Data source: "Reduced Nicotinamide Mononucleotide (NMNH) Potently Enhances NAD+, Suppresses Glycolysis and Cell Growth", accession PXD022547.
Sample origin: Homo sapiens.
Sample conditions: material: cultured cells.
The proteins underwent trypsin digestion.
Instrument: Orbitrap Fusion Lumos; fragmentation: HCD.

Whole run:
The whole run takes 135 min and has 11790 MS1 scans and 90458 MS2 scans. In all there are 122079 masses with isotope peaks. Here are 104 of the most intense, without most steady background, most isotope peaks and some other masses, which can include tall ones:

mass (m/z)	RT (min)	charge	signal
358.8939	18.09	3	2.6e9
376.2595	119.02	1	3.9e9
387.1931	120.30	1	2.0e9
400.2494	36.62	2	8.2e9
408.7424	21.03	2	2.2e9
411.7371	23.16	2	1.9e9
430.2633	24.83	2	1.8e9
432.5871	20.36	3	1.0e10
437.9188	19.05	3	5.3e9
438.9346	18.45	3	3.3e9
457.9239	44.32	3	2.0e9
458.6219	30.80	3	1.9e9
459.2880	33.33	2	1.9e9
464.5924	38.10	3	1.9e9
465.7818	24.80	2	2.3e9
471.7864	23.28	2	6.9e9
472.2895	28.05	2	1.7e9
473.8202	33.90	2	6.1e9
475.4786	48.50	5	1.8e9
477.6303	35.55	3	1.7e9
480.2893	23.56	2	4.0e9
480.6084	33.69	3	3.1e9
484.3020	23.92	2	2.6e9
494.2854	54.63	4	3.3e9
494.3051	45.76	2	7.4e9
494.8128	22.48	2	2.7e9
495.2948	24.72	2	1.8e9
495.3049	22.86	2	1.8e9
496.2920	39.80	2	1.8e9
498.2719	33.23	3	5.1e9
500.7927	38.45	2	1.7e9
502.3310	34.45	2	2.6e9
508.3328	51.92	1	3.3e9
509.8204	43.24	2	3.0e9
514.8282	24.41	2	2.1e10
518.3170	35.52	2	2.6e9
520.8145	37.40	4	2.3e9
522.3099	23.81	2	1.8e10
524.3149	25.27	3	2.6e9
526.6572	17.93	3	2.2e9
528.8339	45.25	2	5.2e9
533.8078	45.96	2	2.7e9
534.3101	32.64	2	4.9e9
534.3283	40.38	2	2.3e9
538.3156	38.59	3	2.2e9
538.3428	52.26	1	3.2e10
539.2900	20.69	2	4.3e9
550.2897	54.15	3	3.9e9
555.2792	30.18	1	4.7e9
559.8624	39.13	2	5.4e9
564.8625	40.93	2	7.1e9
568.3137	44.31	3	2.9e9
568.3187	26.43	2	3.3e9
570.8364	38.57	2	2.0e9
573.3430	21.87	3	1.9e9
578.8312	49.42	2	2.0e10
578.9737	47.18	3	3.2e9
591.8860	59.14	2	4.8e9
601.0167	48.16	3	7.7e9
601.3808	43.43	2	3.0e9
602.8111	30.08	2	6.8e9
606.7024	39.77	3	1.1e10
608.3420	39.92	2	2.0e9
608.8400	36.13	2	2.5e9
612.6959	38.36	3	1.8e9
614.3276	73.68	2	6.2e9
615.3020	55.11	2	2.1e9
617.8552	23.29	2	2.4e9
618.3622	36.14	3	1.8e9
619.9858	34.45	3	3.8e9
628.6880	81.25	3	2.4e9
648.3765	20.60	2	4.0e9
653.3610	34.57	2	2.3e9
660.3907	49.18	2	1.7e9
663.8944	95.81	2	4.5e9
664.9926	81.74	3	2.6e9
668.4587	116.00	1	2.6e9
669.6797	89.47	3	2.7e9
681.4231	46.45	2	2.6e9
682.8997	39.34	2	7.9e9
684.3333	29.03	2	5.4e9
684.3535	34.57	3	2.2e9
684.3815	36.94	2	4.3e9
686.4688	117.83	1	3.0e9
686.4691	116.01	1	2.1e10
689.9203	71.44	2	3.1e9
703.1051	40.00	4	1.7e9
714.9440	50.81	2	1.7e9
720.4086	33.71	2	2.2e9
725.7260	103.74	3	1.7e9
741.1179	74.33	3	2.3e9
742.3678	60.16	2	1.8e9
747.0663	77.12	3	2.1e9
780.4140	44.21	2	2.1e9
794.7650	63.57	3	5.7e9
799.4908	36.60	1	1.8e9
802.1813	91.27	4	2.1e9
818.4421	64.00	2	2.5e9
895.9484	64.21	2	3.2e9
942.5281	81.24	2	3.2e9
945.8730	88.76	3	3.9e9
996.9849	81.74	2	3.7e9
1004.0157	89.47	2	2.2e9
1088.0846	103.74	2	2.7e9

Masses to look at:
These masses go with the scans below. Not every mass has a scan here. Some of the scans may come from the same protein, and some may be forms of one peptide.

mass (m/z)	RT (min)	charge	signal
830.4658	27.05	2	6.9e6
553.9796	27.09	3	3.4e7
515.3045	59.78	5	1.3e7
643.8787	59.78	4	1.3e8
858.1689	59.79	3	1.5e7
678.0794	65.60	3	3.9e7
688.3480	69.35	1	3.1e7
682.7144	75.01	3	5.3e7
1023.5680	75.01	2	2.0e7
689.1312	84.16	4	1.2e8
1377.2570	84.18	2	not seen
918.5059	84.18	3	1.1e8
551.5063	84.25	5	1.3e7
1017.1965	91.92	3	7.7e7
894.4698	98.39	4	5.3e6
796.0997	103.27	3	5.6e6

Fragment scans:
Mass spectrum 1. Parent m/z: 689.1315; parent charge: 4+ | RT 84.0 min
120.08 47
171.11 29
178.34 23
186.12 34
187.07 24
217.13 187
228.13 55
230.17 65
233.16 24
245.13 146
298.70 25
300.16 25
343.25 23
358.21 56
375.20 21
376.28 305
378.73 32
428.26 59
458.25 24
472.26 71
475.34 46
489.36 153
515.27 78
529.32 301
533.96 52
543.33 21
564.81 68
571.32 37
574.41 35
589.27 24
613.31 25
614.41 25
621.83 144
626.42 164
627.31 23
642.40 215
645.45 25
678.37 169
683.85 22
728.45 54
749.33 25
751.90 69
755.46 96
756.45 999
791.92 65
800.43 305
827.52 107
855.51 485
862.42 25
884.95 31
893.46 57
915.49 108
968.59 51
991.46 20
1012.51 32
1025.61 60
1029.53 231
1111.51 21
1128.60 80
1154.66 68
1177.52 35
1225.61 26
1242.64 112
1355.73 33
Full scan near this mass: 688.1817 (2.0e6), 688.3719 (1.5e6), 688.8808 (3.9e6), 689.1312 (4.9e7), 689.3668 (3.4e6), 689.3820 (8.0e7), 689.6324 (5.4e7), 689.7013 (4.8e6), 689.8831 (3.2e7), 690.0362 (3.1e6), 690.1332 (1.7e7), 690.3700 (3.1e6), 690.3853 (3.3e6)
What each peak is: 376.28: y1, 489.36: y2, 626.42: y3, 755.46: y4, 915.49: y5, 458.25: y5²⁺, 1029.53: y6, 515.27: y6²⁺, 1128.60: y7, 564.81: y7²⁺, 1242.64: y8, 621.83: y8²⁺, 1355.73: y9, 678.37: y9²⁺, 751.90: y10²⁺, 800.43: y11²⁺, 533.96: y11³⁺, 893.46: y13²⁺, 343.25: b1, 529.32: b3, 642.40: b4, 756.45: b5, 855.51: b6, 968.59: b7, 1025.61: b8, 1154.66: b9, 1012.51: y6-NH3, 613.31: y8-NH3²⁺, 791.92: y11-NH3²⁺, 884.95: y13-NH3²⁺, 614.41: a4, 728.45: a5, 827.52: a6, 171.11: internal IG, 187.07: internal GE, 217.13: internal PF-CO, 228.13: internal IN, 245.13: internal PF, 300.16: internal GEI, 358.21: internal PFL, 375.20: internal FLN, 472.26: internal PFLN, 571.32: internal PFLNV, 120.08: immonium F, 230.17: intact tag
Ranking:
1) [+229.1629]-LGEINVIGEPFLNVNC[+57.0215]EHIK[+229.1629] (99%)
Likely also present: [+229.1629]-EMSGDLEEGMLAVVK[+229.1629] [z=3] - 475.34: y2, 574.41: y3, 645.45: y4, 749.33: b5, 862.42: b6, 991.46: b7, 1177.52: b9

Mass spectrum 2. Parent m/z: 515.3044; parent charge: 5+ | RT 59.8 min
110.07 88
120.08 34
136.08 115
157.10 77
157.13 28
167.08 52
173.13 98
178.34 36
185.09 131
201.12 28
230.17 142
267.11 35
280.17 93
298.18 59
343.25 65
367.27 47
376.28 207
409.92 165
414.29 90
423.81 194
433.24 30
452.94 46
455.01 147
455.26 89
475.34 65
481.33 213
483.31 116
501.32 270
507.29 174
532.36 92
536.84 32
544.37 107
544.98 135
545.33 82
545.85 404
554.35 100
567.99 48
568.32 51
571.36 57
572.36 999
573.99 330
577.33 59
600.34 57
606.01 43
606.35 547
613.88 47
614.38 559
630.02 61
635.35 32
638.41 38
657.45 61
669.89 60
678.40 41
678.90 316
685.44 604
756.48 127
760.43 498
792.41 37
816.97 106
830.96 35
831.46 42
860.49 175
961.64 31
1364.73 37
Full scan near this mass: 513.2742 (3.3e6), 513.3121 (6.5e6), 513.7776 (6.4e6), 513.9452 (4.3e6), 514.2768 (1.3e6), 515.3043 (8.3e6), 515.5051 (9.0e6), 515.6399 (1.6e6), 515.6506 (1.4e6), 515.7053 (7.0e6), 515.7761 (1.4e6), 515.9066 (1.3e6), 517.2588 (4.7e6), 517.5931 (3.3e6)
What each peak is: 376.28: y1, 367.27: y2²⁺, 423.81: y3²⁺, 961.64: y4, 481.33: y4²⁺, 545.85: y5²⁺, 614.38: y6²⁺, 409.92: y6³⁺, 678.90: y7²⁺, 452.94: y7³⁺, 760.43: y8²⁺, 507.29: y8³⁺, 816.97: y9²⁺, 544.98: y9³⁺, 860.49: y10²⁺, 573.99: y10³⁺, 606.35: y11³⁺, 630.02: y12³⁺, 343.25: b1, 414.29: b2, 501.32: b3, 572.36: b4, 685.44: b5, 756.48: b6, 669.89: y7-H2O²⁺, 483.31: b3-H2O, 554.35: b4-H2O, 544.37: a4, 657.45: a5, 157.10: internal PS-CO, 167.08: internal PS-H2O, 173.13: internal SI-CO, 185.09: internal PS, 201.12: internal SI, 267.11: internal EH, 280.17: internal PSI-H2O, 298.18: internal PSI, 110.07: immonium H, 136.08: immonium Y, 230.17: intact tag
Ranking:
1) [+229.1629]-LASALAPSIYEHEDIK[+229.1629]K[+229.1629] (99%)

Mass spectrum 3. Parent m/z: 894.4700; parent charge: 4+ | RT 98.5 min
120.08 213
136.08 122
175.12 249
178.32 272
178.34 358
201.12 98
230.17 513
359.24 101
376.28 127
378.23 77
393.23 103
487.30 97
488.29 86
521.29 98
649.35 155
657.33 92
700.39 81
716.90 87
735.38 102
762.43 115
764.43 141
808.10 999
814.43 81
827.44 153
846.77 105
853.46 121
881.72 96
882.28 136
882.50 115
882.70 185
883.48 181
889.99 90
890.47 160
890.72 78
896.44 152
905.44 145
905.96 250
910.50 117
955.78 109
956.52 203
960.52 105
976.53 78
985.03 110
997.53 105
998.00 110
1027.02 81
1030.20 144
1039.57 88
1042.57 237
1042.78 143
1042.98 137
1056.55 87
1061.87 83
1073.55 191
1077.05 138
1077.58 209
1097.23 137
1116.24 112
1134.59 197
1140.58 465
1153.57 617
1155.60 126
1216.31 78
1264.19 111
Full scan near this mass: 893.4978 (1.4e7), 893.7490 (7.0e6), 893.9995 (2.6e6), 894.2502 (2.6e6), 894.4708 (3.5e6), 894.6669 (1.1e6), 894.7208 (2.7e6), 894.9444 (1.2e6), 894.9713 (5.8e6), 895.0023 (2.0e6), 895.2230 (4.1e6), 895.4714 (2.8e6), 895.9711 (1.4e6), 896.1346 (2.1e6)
What each peak is: 175.12: y1, 359.24: y3, 488.29: y4, 883.48: y13²⁺, 1077.05: y17²⁺, 808.10: y19³⁺, 393.23: b1, 521.29: b2, 649.35: b3, 762.43: b4, 1153.57: b7, 905.44: b13²⁺, 997.53: b15²⁺, 896.44: b13-H2O²⁺, 120.08: immonium F, 136.08: immonium Y, 230.17: intact tag
Ranking:
1) [+229.1629]-YQQLFEDIRGQSDIAITK[+229.1629]DMFEEALR (90%)

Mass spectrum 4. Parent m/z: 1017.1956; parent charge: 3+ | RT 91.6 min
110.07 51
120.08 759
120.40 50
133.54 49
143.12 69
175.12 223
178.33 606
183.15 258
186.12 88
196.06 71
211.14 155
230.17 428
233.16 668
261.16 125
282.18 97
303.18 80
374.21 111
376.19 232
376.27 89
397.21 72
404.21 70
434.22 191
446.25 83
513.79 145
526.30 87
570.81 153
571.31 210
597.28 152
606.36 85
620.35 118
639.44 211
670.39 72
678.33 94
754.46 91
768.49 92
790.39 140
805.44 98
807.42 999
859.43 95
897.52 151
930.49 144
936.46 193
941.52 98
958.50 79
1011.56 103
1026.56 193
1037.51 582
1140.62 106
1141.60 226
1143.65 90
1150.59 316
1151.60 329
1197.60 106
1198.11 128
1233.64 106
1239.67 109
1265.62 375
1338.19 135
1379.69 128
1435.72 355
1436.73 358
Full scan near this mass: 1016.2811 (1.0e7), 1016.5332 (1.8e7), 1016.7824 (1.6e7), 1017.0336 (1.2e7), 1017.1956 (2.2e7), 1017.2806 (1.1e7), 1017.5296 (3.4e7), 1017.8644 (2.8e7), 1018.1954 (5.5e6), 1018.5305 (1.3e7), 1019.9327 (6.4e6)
What each peak is: 175.12: y1, 303.18: y2, 434.22: y3, 597.28: y4, 807.42: y6, 404.21: y6²⁺, 936.46: y7, 1037.51: y8, 1150.59: y9, 1265.62: y10, 1435.72: y12, 261.16: b2, 376.19: b3, 1143.65: b8, 790.39: y6-NH3, 233.16: a2, 183.15: internal PL-CO, 211.14: internal PL, 282.18: internal PLA, 374.21: internal PLY, 639.44: internal PLAK[+229.1629], 768.49: internal PLAK[+229.1629]E, 897.52: internal PLAK[+229.1629]EE, 120.08: immonium F, 230.17: intact tag, 1151.60: y9 iso1, 1436.73: y12 iso1
Ranking:
1) FIDPLAK[+229.1629]EEENVGIDITEPLYMQR (99%)

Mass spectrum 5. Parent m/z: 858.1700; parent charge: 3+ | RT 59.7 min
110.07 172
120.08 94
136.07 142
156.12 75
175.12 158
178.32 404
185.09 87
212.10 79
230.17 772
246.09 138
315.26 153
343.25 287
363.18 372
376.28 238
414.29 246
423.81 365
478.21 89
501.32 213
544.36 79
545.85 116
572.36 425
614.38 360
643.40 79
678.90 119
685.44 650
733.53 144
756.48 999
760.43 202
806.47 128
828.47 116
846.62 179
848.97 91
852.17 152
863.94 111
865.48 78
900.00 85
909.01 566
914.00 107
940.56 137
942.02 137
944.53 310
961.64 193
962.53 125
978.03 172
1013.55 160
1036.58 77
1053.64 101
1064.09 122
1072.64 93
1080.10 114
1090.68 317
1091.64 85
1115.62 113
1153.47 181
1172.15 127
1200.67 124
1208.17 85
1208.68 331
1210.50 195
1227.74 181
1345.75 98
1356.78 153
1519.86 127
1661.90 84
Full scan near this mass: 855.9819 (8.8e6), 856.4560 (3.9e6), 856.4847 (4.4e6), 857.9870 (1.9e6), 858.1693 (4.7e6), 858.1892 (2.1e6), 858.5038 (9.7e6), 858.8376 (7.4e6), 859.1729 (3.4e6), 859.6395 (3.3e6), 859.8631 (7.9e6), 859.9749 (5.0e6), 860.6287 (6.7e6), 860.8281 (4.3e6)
The same neutral mass as scan 2, at another charge and at about the same time. The peaks in common include that scan's b6, y1, y3²⁺, y4, y5²⁺, y6²⁺, y7²⁺ and y8²⁺.
What each peak is: 376.28: y1, 733.53: y2, 846.62: y3, 423.81: y3²⁺, 961.64: y4, 1090.68: y5, 545.85: y5²⁺, 1227.74: y6, 614.38: y6²⁺, 1356.78: y7, 678.90: y7²⁺, 1519.86: y8, 760.43: y8²⁺, 909.01: y11²⁺, 944.53: y12²⁺, 1036.58: y14²⁺, 1080.10: y15²⁺, 1115.62: y16²⁺, 343.25: b1, 414.29: b2, 501.32: b3, 572.36: b4, 685.44: b5, 756.48: b6, 940.56: b8, 1053.64: b9, 1345.75: b11, 863.94: b14²⁺, 900.00: y11-H2O²⁺, 315.26: a1, 544.36: a4, 852.17: parent-H2O³⁺, 185.09: internal PS, 110.07: immonium H, 136.07: immonium Y, 230.17: intact tag
Ranking:
1) [+229.1629]-LASALAPSIYEHEDIK[+229.1629]K[+229.1629] (99%)

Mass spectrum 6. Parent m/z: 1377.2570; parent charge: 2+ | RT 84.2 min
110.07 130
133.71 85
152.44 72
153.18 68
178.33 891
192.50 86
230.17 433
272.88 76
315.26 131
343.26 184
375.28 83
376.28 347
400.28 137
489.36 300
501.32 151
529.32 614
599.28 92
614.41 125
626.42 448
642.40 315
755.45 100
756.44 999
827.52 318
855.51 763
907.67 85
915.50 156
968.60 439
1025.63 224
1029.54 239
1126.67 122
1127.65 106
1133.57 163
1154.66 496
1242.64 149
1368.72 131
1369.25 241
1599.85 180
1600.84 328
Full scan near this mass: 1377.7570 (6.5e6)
The same neutral mass as scan 1, at another charge and at about the same time. Shared peaks include scan 1's b8, b9, y1, y2, y3, y5, y6 and y8.
What each peak is: 376.28: y1, 489.36: y2, 626.42: y3, 915.50: y5, 1029.54: y6, 1242.64: y8, 1599.85: y11, 343.26: b1, 400.28: b2, 529.32: b3, 642.40: b4, 756.44: b5, 855.51: b6, 968.60: b7, 1025.63: b8, 1154.66: b9, 315.26: a1, 501.32: a3, 614.41: a4, 827.52: a6, 1126.67: a9, 110.07: immonium H, 230.17: intact tag
Ranking:
1) [+229.1629]-LGEINVIGEPFLNVNC[+57.0215]EHIK[+229.1629] (99%)

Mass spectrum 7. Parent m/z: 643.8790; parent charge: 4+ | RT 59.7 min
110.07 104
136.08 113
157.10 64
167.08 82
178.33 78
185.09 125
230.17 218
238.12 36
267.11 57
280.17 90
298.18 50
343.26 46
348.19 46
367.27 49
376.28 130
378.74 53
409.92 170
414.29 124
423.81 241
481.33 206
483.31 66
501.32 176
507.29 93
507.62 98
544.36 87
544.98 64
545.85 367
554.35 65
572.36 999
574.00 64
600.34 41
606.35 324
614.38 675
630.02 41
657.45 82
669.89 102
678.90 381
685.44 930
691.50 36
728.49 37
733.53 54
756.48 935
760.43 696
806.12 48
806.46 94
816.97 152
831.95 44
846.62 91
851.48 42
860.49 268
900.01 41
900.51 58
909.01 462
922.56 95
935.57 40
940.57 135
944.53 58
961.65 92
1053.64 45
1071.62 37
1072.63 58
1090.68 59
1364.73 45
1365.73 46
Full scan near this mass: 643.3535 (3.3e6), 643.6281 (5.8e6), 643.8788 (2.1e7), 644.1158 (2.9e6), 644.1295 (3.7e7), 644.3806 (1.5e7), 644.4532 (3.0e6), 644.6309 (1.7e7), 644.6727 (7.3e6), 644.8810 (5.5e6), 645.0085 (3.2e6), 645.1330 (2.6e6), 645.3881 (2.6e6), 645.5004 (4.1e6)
Same neutral mass as scan 2, in a different charge state and at about the same time. The peaks in common include that scan's y8²⁺, y8³⁺, y9²⁺, y9³⁺, y10²⁺, y10³⁺, y11³⁺ and y12³⁺.
What each peak is: 376.28: y1, 733.53: y2, 367.27: y2²⁺, 846.62: y3, 423.81: y3²⁺, 961.65: y4, 481.33: y4²⁺, 1090.68: y5, 545.85: y5²⁺, 614.38: y6²⁺, 409.92: y6³⁺, 678.90: y7²⁺, 760.43: y8²⁺, 507.29: y8³⁺, 816.97: y9²⁺, 544.98: y9³⁺, 860.49: y10²⁺, 574.00: y10³⁺, 909.01: y11²⁺, 606.35: y11³⁺, 944.53: y12²⁺, 630.02: y12³⁺, 343.26: b1, 414.29: b2, 501.32: b3, 572.36: b4, 685.44: b5, 756.48: b6, 940.57: b8, 1053.64: b9, 669.89: y7-H2O²⁺, 851.48: y10-H2O²⁺, 900.01: y11-H2O²⁺, 483.31: b3-H2O, 554.35: b4-H2O, 922.56: b8-H2O, 544.36: a4, 657.45: a5, 728.49: a6, 157.10: internal PS-CO, 167.08: internal PS-H2O, 185.09: internal PS, 267.11: internal EH, 280.17: internal PSI-H2O, 298.18: internal PSI, 110.07: immonium H, 136.08: immonium Y, 230.17: intact tag, 507.62: y8³⁺ iso1, 900.51: y11-H2O²⁺ iso1
Ranking:
1) [+229.1629]-LASALAPSIYEHEDIK[+229.1629]K[+229.1629] (99%)

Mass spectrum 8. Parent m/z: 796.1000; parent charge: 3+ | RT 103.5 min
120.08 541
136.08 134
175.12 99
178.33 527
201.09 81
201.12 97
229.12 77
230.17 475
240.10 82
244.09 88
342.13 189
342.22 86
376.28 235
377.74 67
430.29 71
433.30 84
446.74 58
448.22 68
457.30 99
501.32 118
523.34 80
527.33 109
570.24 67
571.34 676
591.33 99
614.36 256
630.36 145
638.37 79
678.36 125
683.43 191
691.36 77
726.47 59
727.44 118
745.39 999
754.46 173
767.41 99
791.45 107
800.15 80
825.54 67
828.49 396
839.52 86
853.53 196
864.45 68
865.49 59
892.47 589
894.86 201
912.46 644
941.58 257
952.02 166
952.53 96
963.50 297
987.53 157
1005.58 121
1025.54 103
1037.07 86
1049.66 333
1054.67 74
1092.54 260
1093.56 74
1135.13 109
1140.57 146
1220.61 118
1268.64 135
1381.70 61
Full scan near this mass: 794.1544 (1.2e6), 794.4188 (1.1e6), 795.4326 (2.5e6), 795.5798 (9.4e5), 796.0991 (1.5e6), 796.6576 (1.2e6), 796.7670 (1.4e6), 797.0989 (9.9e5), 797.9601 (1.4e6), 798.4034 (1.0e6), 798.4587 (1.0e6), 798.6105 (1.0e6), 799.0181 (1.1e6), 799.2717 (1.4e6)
What each peak is: 175.12: y1, 591.33: y5, 678.36: y6, 791.45: y7, 1005.58: y9, 457.30: b2, 571.34: b3, 912.46: b6, 1025.54: b7, 1140.57: b8, 1268.64: b9, 1381.70: b10, 527.33: y5-CH4SO, 614.36: y6-CH4SO, 828.49: y8-CH4SO, 941.58: y9-CH4SO, 1054.67: y10-CH4SO, 342.13: internal PED, 570.24: internal PEDID, 230.17: intact tag
Ranking:
1) [+229.1629]-NLNPEDIDQLITISGM[+15.9949]VIR (99%)

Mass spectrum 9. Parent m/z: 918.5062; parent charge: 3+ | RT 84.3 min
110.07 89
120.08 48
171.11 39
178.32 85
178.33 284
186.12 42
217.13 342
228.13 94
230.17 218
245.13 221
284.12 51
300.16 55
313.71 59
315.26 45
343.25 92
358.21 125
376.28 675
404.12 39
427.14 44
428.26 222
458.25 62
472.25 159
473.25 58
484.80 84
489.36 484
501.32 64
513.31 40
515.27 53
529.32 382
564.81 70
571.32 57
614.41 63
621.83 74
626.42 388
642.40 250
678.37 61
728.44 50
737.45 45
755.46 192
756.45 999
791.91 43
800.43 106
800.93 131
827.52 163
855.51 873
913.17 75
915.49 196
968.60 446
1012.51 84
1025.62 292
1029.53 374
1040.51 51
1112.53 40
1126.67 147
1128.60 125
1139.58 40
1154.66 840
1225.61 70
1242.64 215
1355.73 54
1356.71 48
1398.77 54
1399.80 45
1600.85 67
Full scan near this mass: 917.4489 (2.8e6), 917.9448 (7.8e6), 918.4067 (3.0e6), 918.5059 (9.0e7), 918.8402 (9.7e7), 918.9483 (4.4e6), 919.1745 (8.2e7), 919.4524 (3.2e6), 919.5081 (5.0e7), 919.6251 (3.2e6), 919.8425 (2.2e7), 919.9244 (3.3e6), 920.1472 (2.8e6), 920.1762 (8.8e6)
The same neutral mass as scan 1, in a different charge state and at about the same time. The peaks in common include scan 1's y6²⁺, y7, y7²⁺, y8, y8²⁺, y9, y9²⁺ and y11²⁺.
What each peak is: 376.28: y1, 489.36: y2, 626.42: y3, 313.71: y3²⁺, 755.46: y4, 915.49: y5, 458.25: y5²⁺, 1029.53: y6, 515.27: y6²⁺, 1128.60: y7, 564.81: y7²⁺, 1242.64: y8, 621.83: y8²⁺, 1355.73: y9, 678.37: y9²⁺, 800.43: y11²⁺, 343.25: b1, 529.32: b3, 642.40: b4, 756.45: b5, 855.51: b6, 968.60: b7, 1025.62: b8, 1154.66: b9, 737.45: y4-H2O, 1012.51: y6-NH3, 1225.61: y8-NH3, 791.91: y11-NH3²⁺, 315.26: a1, 501.32: a3, 614.41: a4, 827.52: a6, 1126.67: a9, 171.11: internal IG, 217.13: internal PF-CO, 228.13: internal IN, 245.13: internal PF, 284.12: internal GEP, 300.16: internal GEI, 358.21: internal PFL, 404.12: internal NC[+57.0215]E, 427.14: internal C[+57.0215]EH, 472.25: internal PFLN, 571.32: internal PFLNV, 110.07: immonium H, 120.08: immonium F, 230.17: intact tag, 800.93: y11²⁺ iso1
Ranking:
1) [+229.1629]-LGEINVIGEPFLNVNC[+57.0215]EHIK[+229.1629] (99%)

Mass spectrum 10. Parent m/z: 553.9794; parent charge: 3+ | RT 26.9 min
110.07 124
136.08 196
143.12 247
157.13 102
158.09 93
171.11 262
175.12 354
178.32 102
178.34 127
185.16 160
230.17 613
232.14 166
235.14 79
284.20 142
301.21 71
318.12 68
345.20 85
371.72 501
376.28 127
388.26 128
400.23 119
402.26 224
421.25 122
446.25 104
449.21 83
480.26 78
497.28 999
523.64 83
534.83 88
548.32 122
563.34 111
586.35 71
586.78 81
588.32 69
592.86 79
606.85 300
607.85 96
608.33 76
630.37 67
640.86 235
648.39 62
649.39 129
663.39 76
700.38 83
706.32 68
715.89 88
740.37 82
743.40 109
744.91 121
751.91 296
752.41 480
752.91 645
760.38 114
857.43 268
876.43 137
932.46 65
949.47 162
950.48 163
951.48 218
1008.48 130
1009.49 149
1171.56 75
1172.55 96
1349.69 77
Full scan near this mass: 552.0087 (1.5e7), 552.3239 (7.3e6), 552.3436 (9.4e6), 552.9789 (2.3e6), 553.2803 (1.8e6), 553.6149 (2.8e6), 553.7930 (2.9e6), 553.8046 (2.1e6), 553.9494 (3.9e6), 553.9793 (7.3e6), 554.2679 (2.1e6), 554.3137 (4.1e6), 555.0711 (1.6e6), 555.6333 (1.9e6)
What each peak is: 175.12: y1, 760.38: y7, 857.43: y8, 607.85: y9²⁺, 446.25: b2, 402.26: b3²⁺, 534.83: b6²⁺, 563.34: b7²⁺, 606.85: b8²⁺, 663.39: b9²⁺, 743.40: b10²⁺, 158.09: y1-NH3, 318.12: y2-NH3, 230.17: intact tag
Ranking:
1) [+229.1629]-SEK[+229.1629]PPAGSIC[+57.0215]R (99%)

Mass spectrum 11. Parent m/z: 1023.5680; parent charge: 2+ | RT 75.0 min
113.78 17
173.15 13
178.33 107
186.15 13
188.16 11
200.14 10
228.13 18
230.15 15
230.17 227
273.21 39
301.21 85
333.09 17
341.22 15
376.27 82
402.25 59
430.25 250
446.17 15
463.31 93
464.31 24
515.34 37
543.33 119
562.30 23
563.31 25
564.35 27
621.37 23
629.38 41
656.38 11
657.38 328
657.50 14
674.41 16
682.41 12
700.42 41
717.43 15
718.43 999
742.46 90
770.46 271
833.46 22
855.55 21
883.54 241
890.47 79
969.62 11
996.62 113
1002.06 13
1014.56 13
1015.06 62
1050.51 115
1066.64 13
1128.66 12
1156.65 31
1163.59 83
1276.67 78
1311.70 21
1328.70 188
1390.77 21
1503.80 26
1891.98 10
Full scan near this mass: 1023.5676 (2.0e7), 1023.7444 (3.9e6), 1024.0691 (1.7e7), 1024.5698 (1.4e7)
What each peak is: 376.27: y1, 463.31: y2, 564.35: y3, 621.37: y4, 718.43: y5, 833.46: y6, 890.47: y7, 1050.51: y8, 1163.59: y9, 1276.67: y10, 1503.80: y12, 301.21: b1, 430.25: b2, 543.33: b3, 657.38: b4, 770.46: b5, 883.54: b6, 996.62: b7, 1156.65: b8, 1328.70: b10, 700.42: y5-H2O, 273.21: a1, 402.25: a2, 515.34: a3, 629.38: a4, 742.46: a5, 855.55: a6, 1128.66: a8, 1014.56: parent-H2O²⁺, 1015.06: parent-NH3²⁺, 200.14: internal IN-CO, 228.13: internal IN, 333.09: internal C[+57.0215]GD, 341.22: internal INI, 446.17: internal LC[+57.0215]GD, 230.17: intact tag
Ranking:
1) [+229.1629]-AEINILLC[+57.0215]GDPGTSK[+229.1629] (99%)

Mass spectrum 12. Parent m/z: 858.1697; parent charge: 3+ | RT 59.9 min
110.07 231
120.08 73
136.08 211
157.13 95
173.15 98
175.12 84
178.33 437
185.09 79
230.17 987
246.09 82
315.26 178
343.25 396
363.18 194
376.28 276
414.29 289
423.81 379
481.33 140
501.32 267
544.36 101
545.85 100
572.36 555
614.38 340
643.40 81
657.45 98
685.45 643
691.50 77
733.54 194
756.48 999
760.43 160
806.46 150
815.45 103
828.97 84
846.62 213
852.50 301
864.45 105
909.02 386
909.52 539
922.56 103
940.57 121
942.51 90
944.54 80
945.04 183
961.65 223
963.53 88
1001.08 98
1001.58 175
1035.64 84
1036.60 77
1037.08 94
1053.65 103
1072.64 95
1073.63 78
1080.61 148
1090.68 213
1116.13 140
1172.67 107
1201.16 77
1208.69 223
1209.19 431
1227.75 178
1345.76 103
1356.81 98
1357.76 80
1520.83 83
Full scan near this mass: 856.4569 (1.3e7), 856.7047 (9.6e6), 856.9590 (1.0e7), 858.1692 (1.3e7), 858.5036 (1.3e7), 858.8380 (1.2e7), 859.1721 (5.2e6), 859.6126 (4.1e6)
Same neutral mass as scan 7, in a different charge state and at about the same time. Shared peaks include that scan's y4, y4²⁺, y5, y5²⁺, y6²⁺, y8²⁺, y11²⁺ and y12²⁺.
What each peak is: 376.28: y1, 733.54: y2, 846.62: y3, 423.81: y3²⁺, 961.65: y4, 481.33: y4²⁺, 1090.68: y5, 545.85: y5²⁺, 1227.75: y6, 614.38: y6²⁺, 760.43: y8²⁺, 909.02: y11²⁺, 944.54: y12²⁺, 1001.08: y13²⁺, 1036.60: y14²⁺, 343.25: b1, 414.29: b2, 501.32: b3, 572.36: b4, 685.45: b5, 756.48: b6, 940.57: b8, 1053.65: b9, 1345.76: b11, 922.56: b8-H2O, 1035.64: b9-H2O, 315.26: a1, 544.36: a4, 657.45: a5, 852.50: parent-NH3³⁺, 185.09: internal PS, 110.07: immonium H, 136.08: immonium Y, 230.17: intact tag, 909.52: y11²⁺ iso1, 1001.58: y13²⁺ iso1
Ranking:
1) [+229.1629]-LASALAPSIYEHEDIK[+229.1629]K[+229.1629] (99%)

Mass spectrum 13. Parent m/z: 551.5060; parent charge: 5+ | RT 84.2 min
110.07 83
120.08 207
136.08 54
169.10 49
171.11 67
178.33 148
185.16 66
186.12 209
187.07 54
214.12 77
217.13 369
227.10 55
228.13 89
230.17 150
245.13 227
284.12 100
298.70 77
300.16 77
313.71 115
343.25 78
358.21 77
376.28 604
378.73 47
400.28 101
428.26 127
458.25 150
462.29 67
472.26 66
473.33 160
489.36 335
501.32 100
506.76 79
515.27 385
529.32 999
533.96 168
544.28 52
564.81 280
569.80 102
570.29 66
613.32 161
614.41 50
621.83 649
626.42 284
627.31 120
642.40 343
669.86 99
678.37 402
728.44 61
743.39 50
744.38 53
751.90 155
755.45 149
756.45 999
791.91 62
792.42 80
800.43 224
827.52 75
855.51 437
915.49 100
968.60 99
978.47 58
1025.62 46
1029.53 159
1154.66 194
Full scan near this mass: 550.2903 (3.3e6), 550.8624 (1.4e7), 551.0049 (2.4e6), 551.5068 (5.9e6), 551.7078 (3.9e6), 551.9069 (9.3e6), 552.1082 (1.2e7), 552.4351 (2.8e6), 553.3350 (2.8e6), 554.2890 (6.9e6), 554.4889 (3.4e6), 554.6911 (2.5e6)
Same neutral mass as scan 9, in a different charge state and at about the same time. The peaks in common include that scan's y5, y5²⁺, y6, y6²⁺, y7²⁺, y8²⁺, y9²⁺ and y11²⁺.
What each peak is: 376.28: y1, 489.36: y2, 626.42: y3, 313.71: y3²⁺, 755.45: y4, 915.49: y5, 458.25: y5²⁺, 1029.53: y6, 515.27: y6²⁺, 564.81: y7²⁺, 621.83: y8²⁺, 678.37: y9²⁺, 751.90: y10²⁺, 800.43: y11²⁺, 533.96: y11³⁺, 343.25: b1, 400.28: b2, 529.32: b3, 642.40: b4, 756.45: b5, 855.51: b6, 968.60: b7, 1025.62: b8, 1154.66: b9, 506.76: y6-NH3²⁺, 613.32: y8-NH3²⁺, 669.86: y9-NH3²⁺, 743.39: y10-NH3²⁺, 791.91: y11-NH3²⁺, 501.32: a3, 614.41: a4, 827.52: a6, 171.11: internal IG, 186.12: internal NV-CO, 187.07: internal GE, 214.12: internal NV, 217.13: internal PF-CO, 227.10: internal EP, 228.13: internal IN, 245.13: internal PF, 284.12: internal GEP, 300.16: internal GEI, 358.21: internal PFL, 472.26: internal PFLN, 110.07: immonium H, 120.08: immonium F, 230.17: intact tag, 792.42: y11-NH3²⁺ iso1
Ranking:
1) [+229.1629]-LGEINVIGEPFLNVNC[+57.0215]EHIK[+229.1629] (99%)

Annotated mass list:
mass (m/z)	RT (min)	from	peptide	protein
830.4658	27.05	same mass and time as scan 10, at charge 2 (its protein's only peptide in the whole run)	[+229.1629]-SEK[+229.1629]PPAGSIC[+57.0215]R	RRP1 (rests on one peptide)
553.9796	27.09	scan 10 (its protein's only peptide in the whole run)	[+229.1629]-SEK[+229.1629]PPAGSIC[+57.0215]R	RRP1 (rests on one peptide)
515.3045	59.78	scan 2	[+229.1629]-LASALAPSIYEHEDIK[+229.1629]K[+229.1629]	MCM4
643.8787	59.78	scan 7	[+229.1629]-LASALAPSIYEHEDIK[+229.1629]K[+229.1629]	MCM4
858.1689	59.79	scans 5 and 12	[+229.1629]-LASALAPSIYEHEDIK[+229.1629]K[+229.1629]	MCM4
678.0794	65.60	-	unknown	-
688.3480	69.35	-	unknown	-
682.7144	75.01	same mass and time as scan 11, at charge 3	[+229.1629]-AEINILLC[+57.0215]GDPGTSK[+229.1629]	MCM4
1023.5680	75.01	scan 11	[+229.1629]-AEINILLC[+57.0215]GDPGTSK[+229.1629]	MCM4
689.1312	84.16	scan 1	[+229.1629]-LGEINVIGEPFLNVNC[+57.0215]EHIK[+229.1629]	MCM4
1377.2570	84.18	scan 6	[+229.1629]-LGEINVIGEPFLNVNC[+57.0215]EHIK[+229.1629]	MCM4
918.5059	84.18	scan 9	[+229.1629]-LGEINVIGEPFLNVNC[+57.0215]EHIK[+229.1629]	MCM4
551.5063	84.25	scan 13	[+229.1629]-LGEINVIGEPFLNVNC[+57.0215]EHIK[+229.1629]	MCM4
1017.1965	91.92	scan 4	FIDPLAK[+229.1629]EEENVGIDITEPLYMQR	MCM4
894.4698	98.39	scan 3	[+229.1629]-YQQLFEDIRGQSDIAITK[+229.1629]DMFEEALR	MCM4
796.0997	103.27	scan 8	[+229.1629]-NLNPEDIDQLITISGM[+15.9949]VIR	MCM4

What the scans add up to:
- Scans 1, 2, 3, 4, 5, 6, 7, 8, 9, 11, 12 and 13: 6 peptides of DNA replication licensing factor MCM4 (MCM4, P33991). These scans cover residues 173-216, 273-291, 462-478, 502-516 and 820-845 of its 863 residues.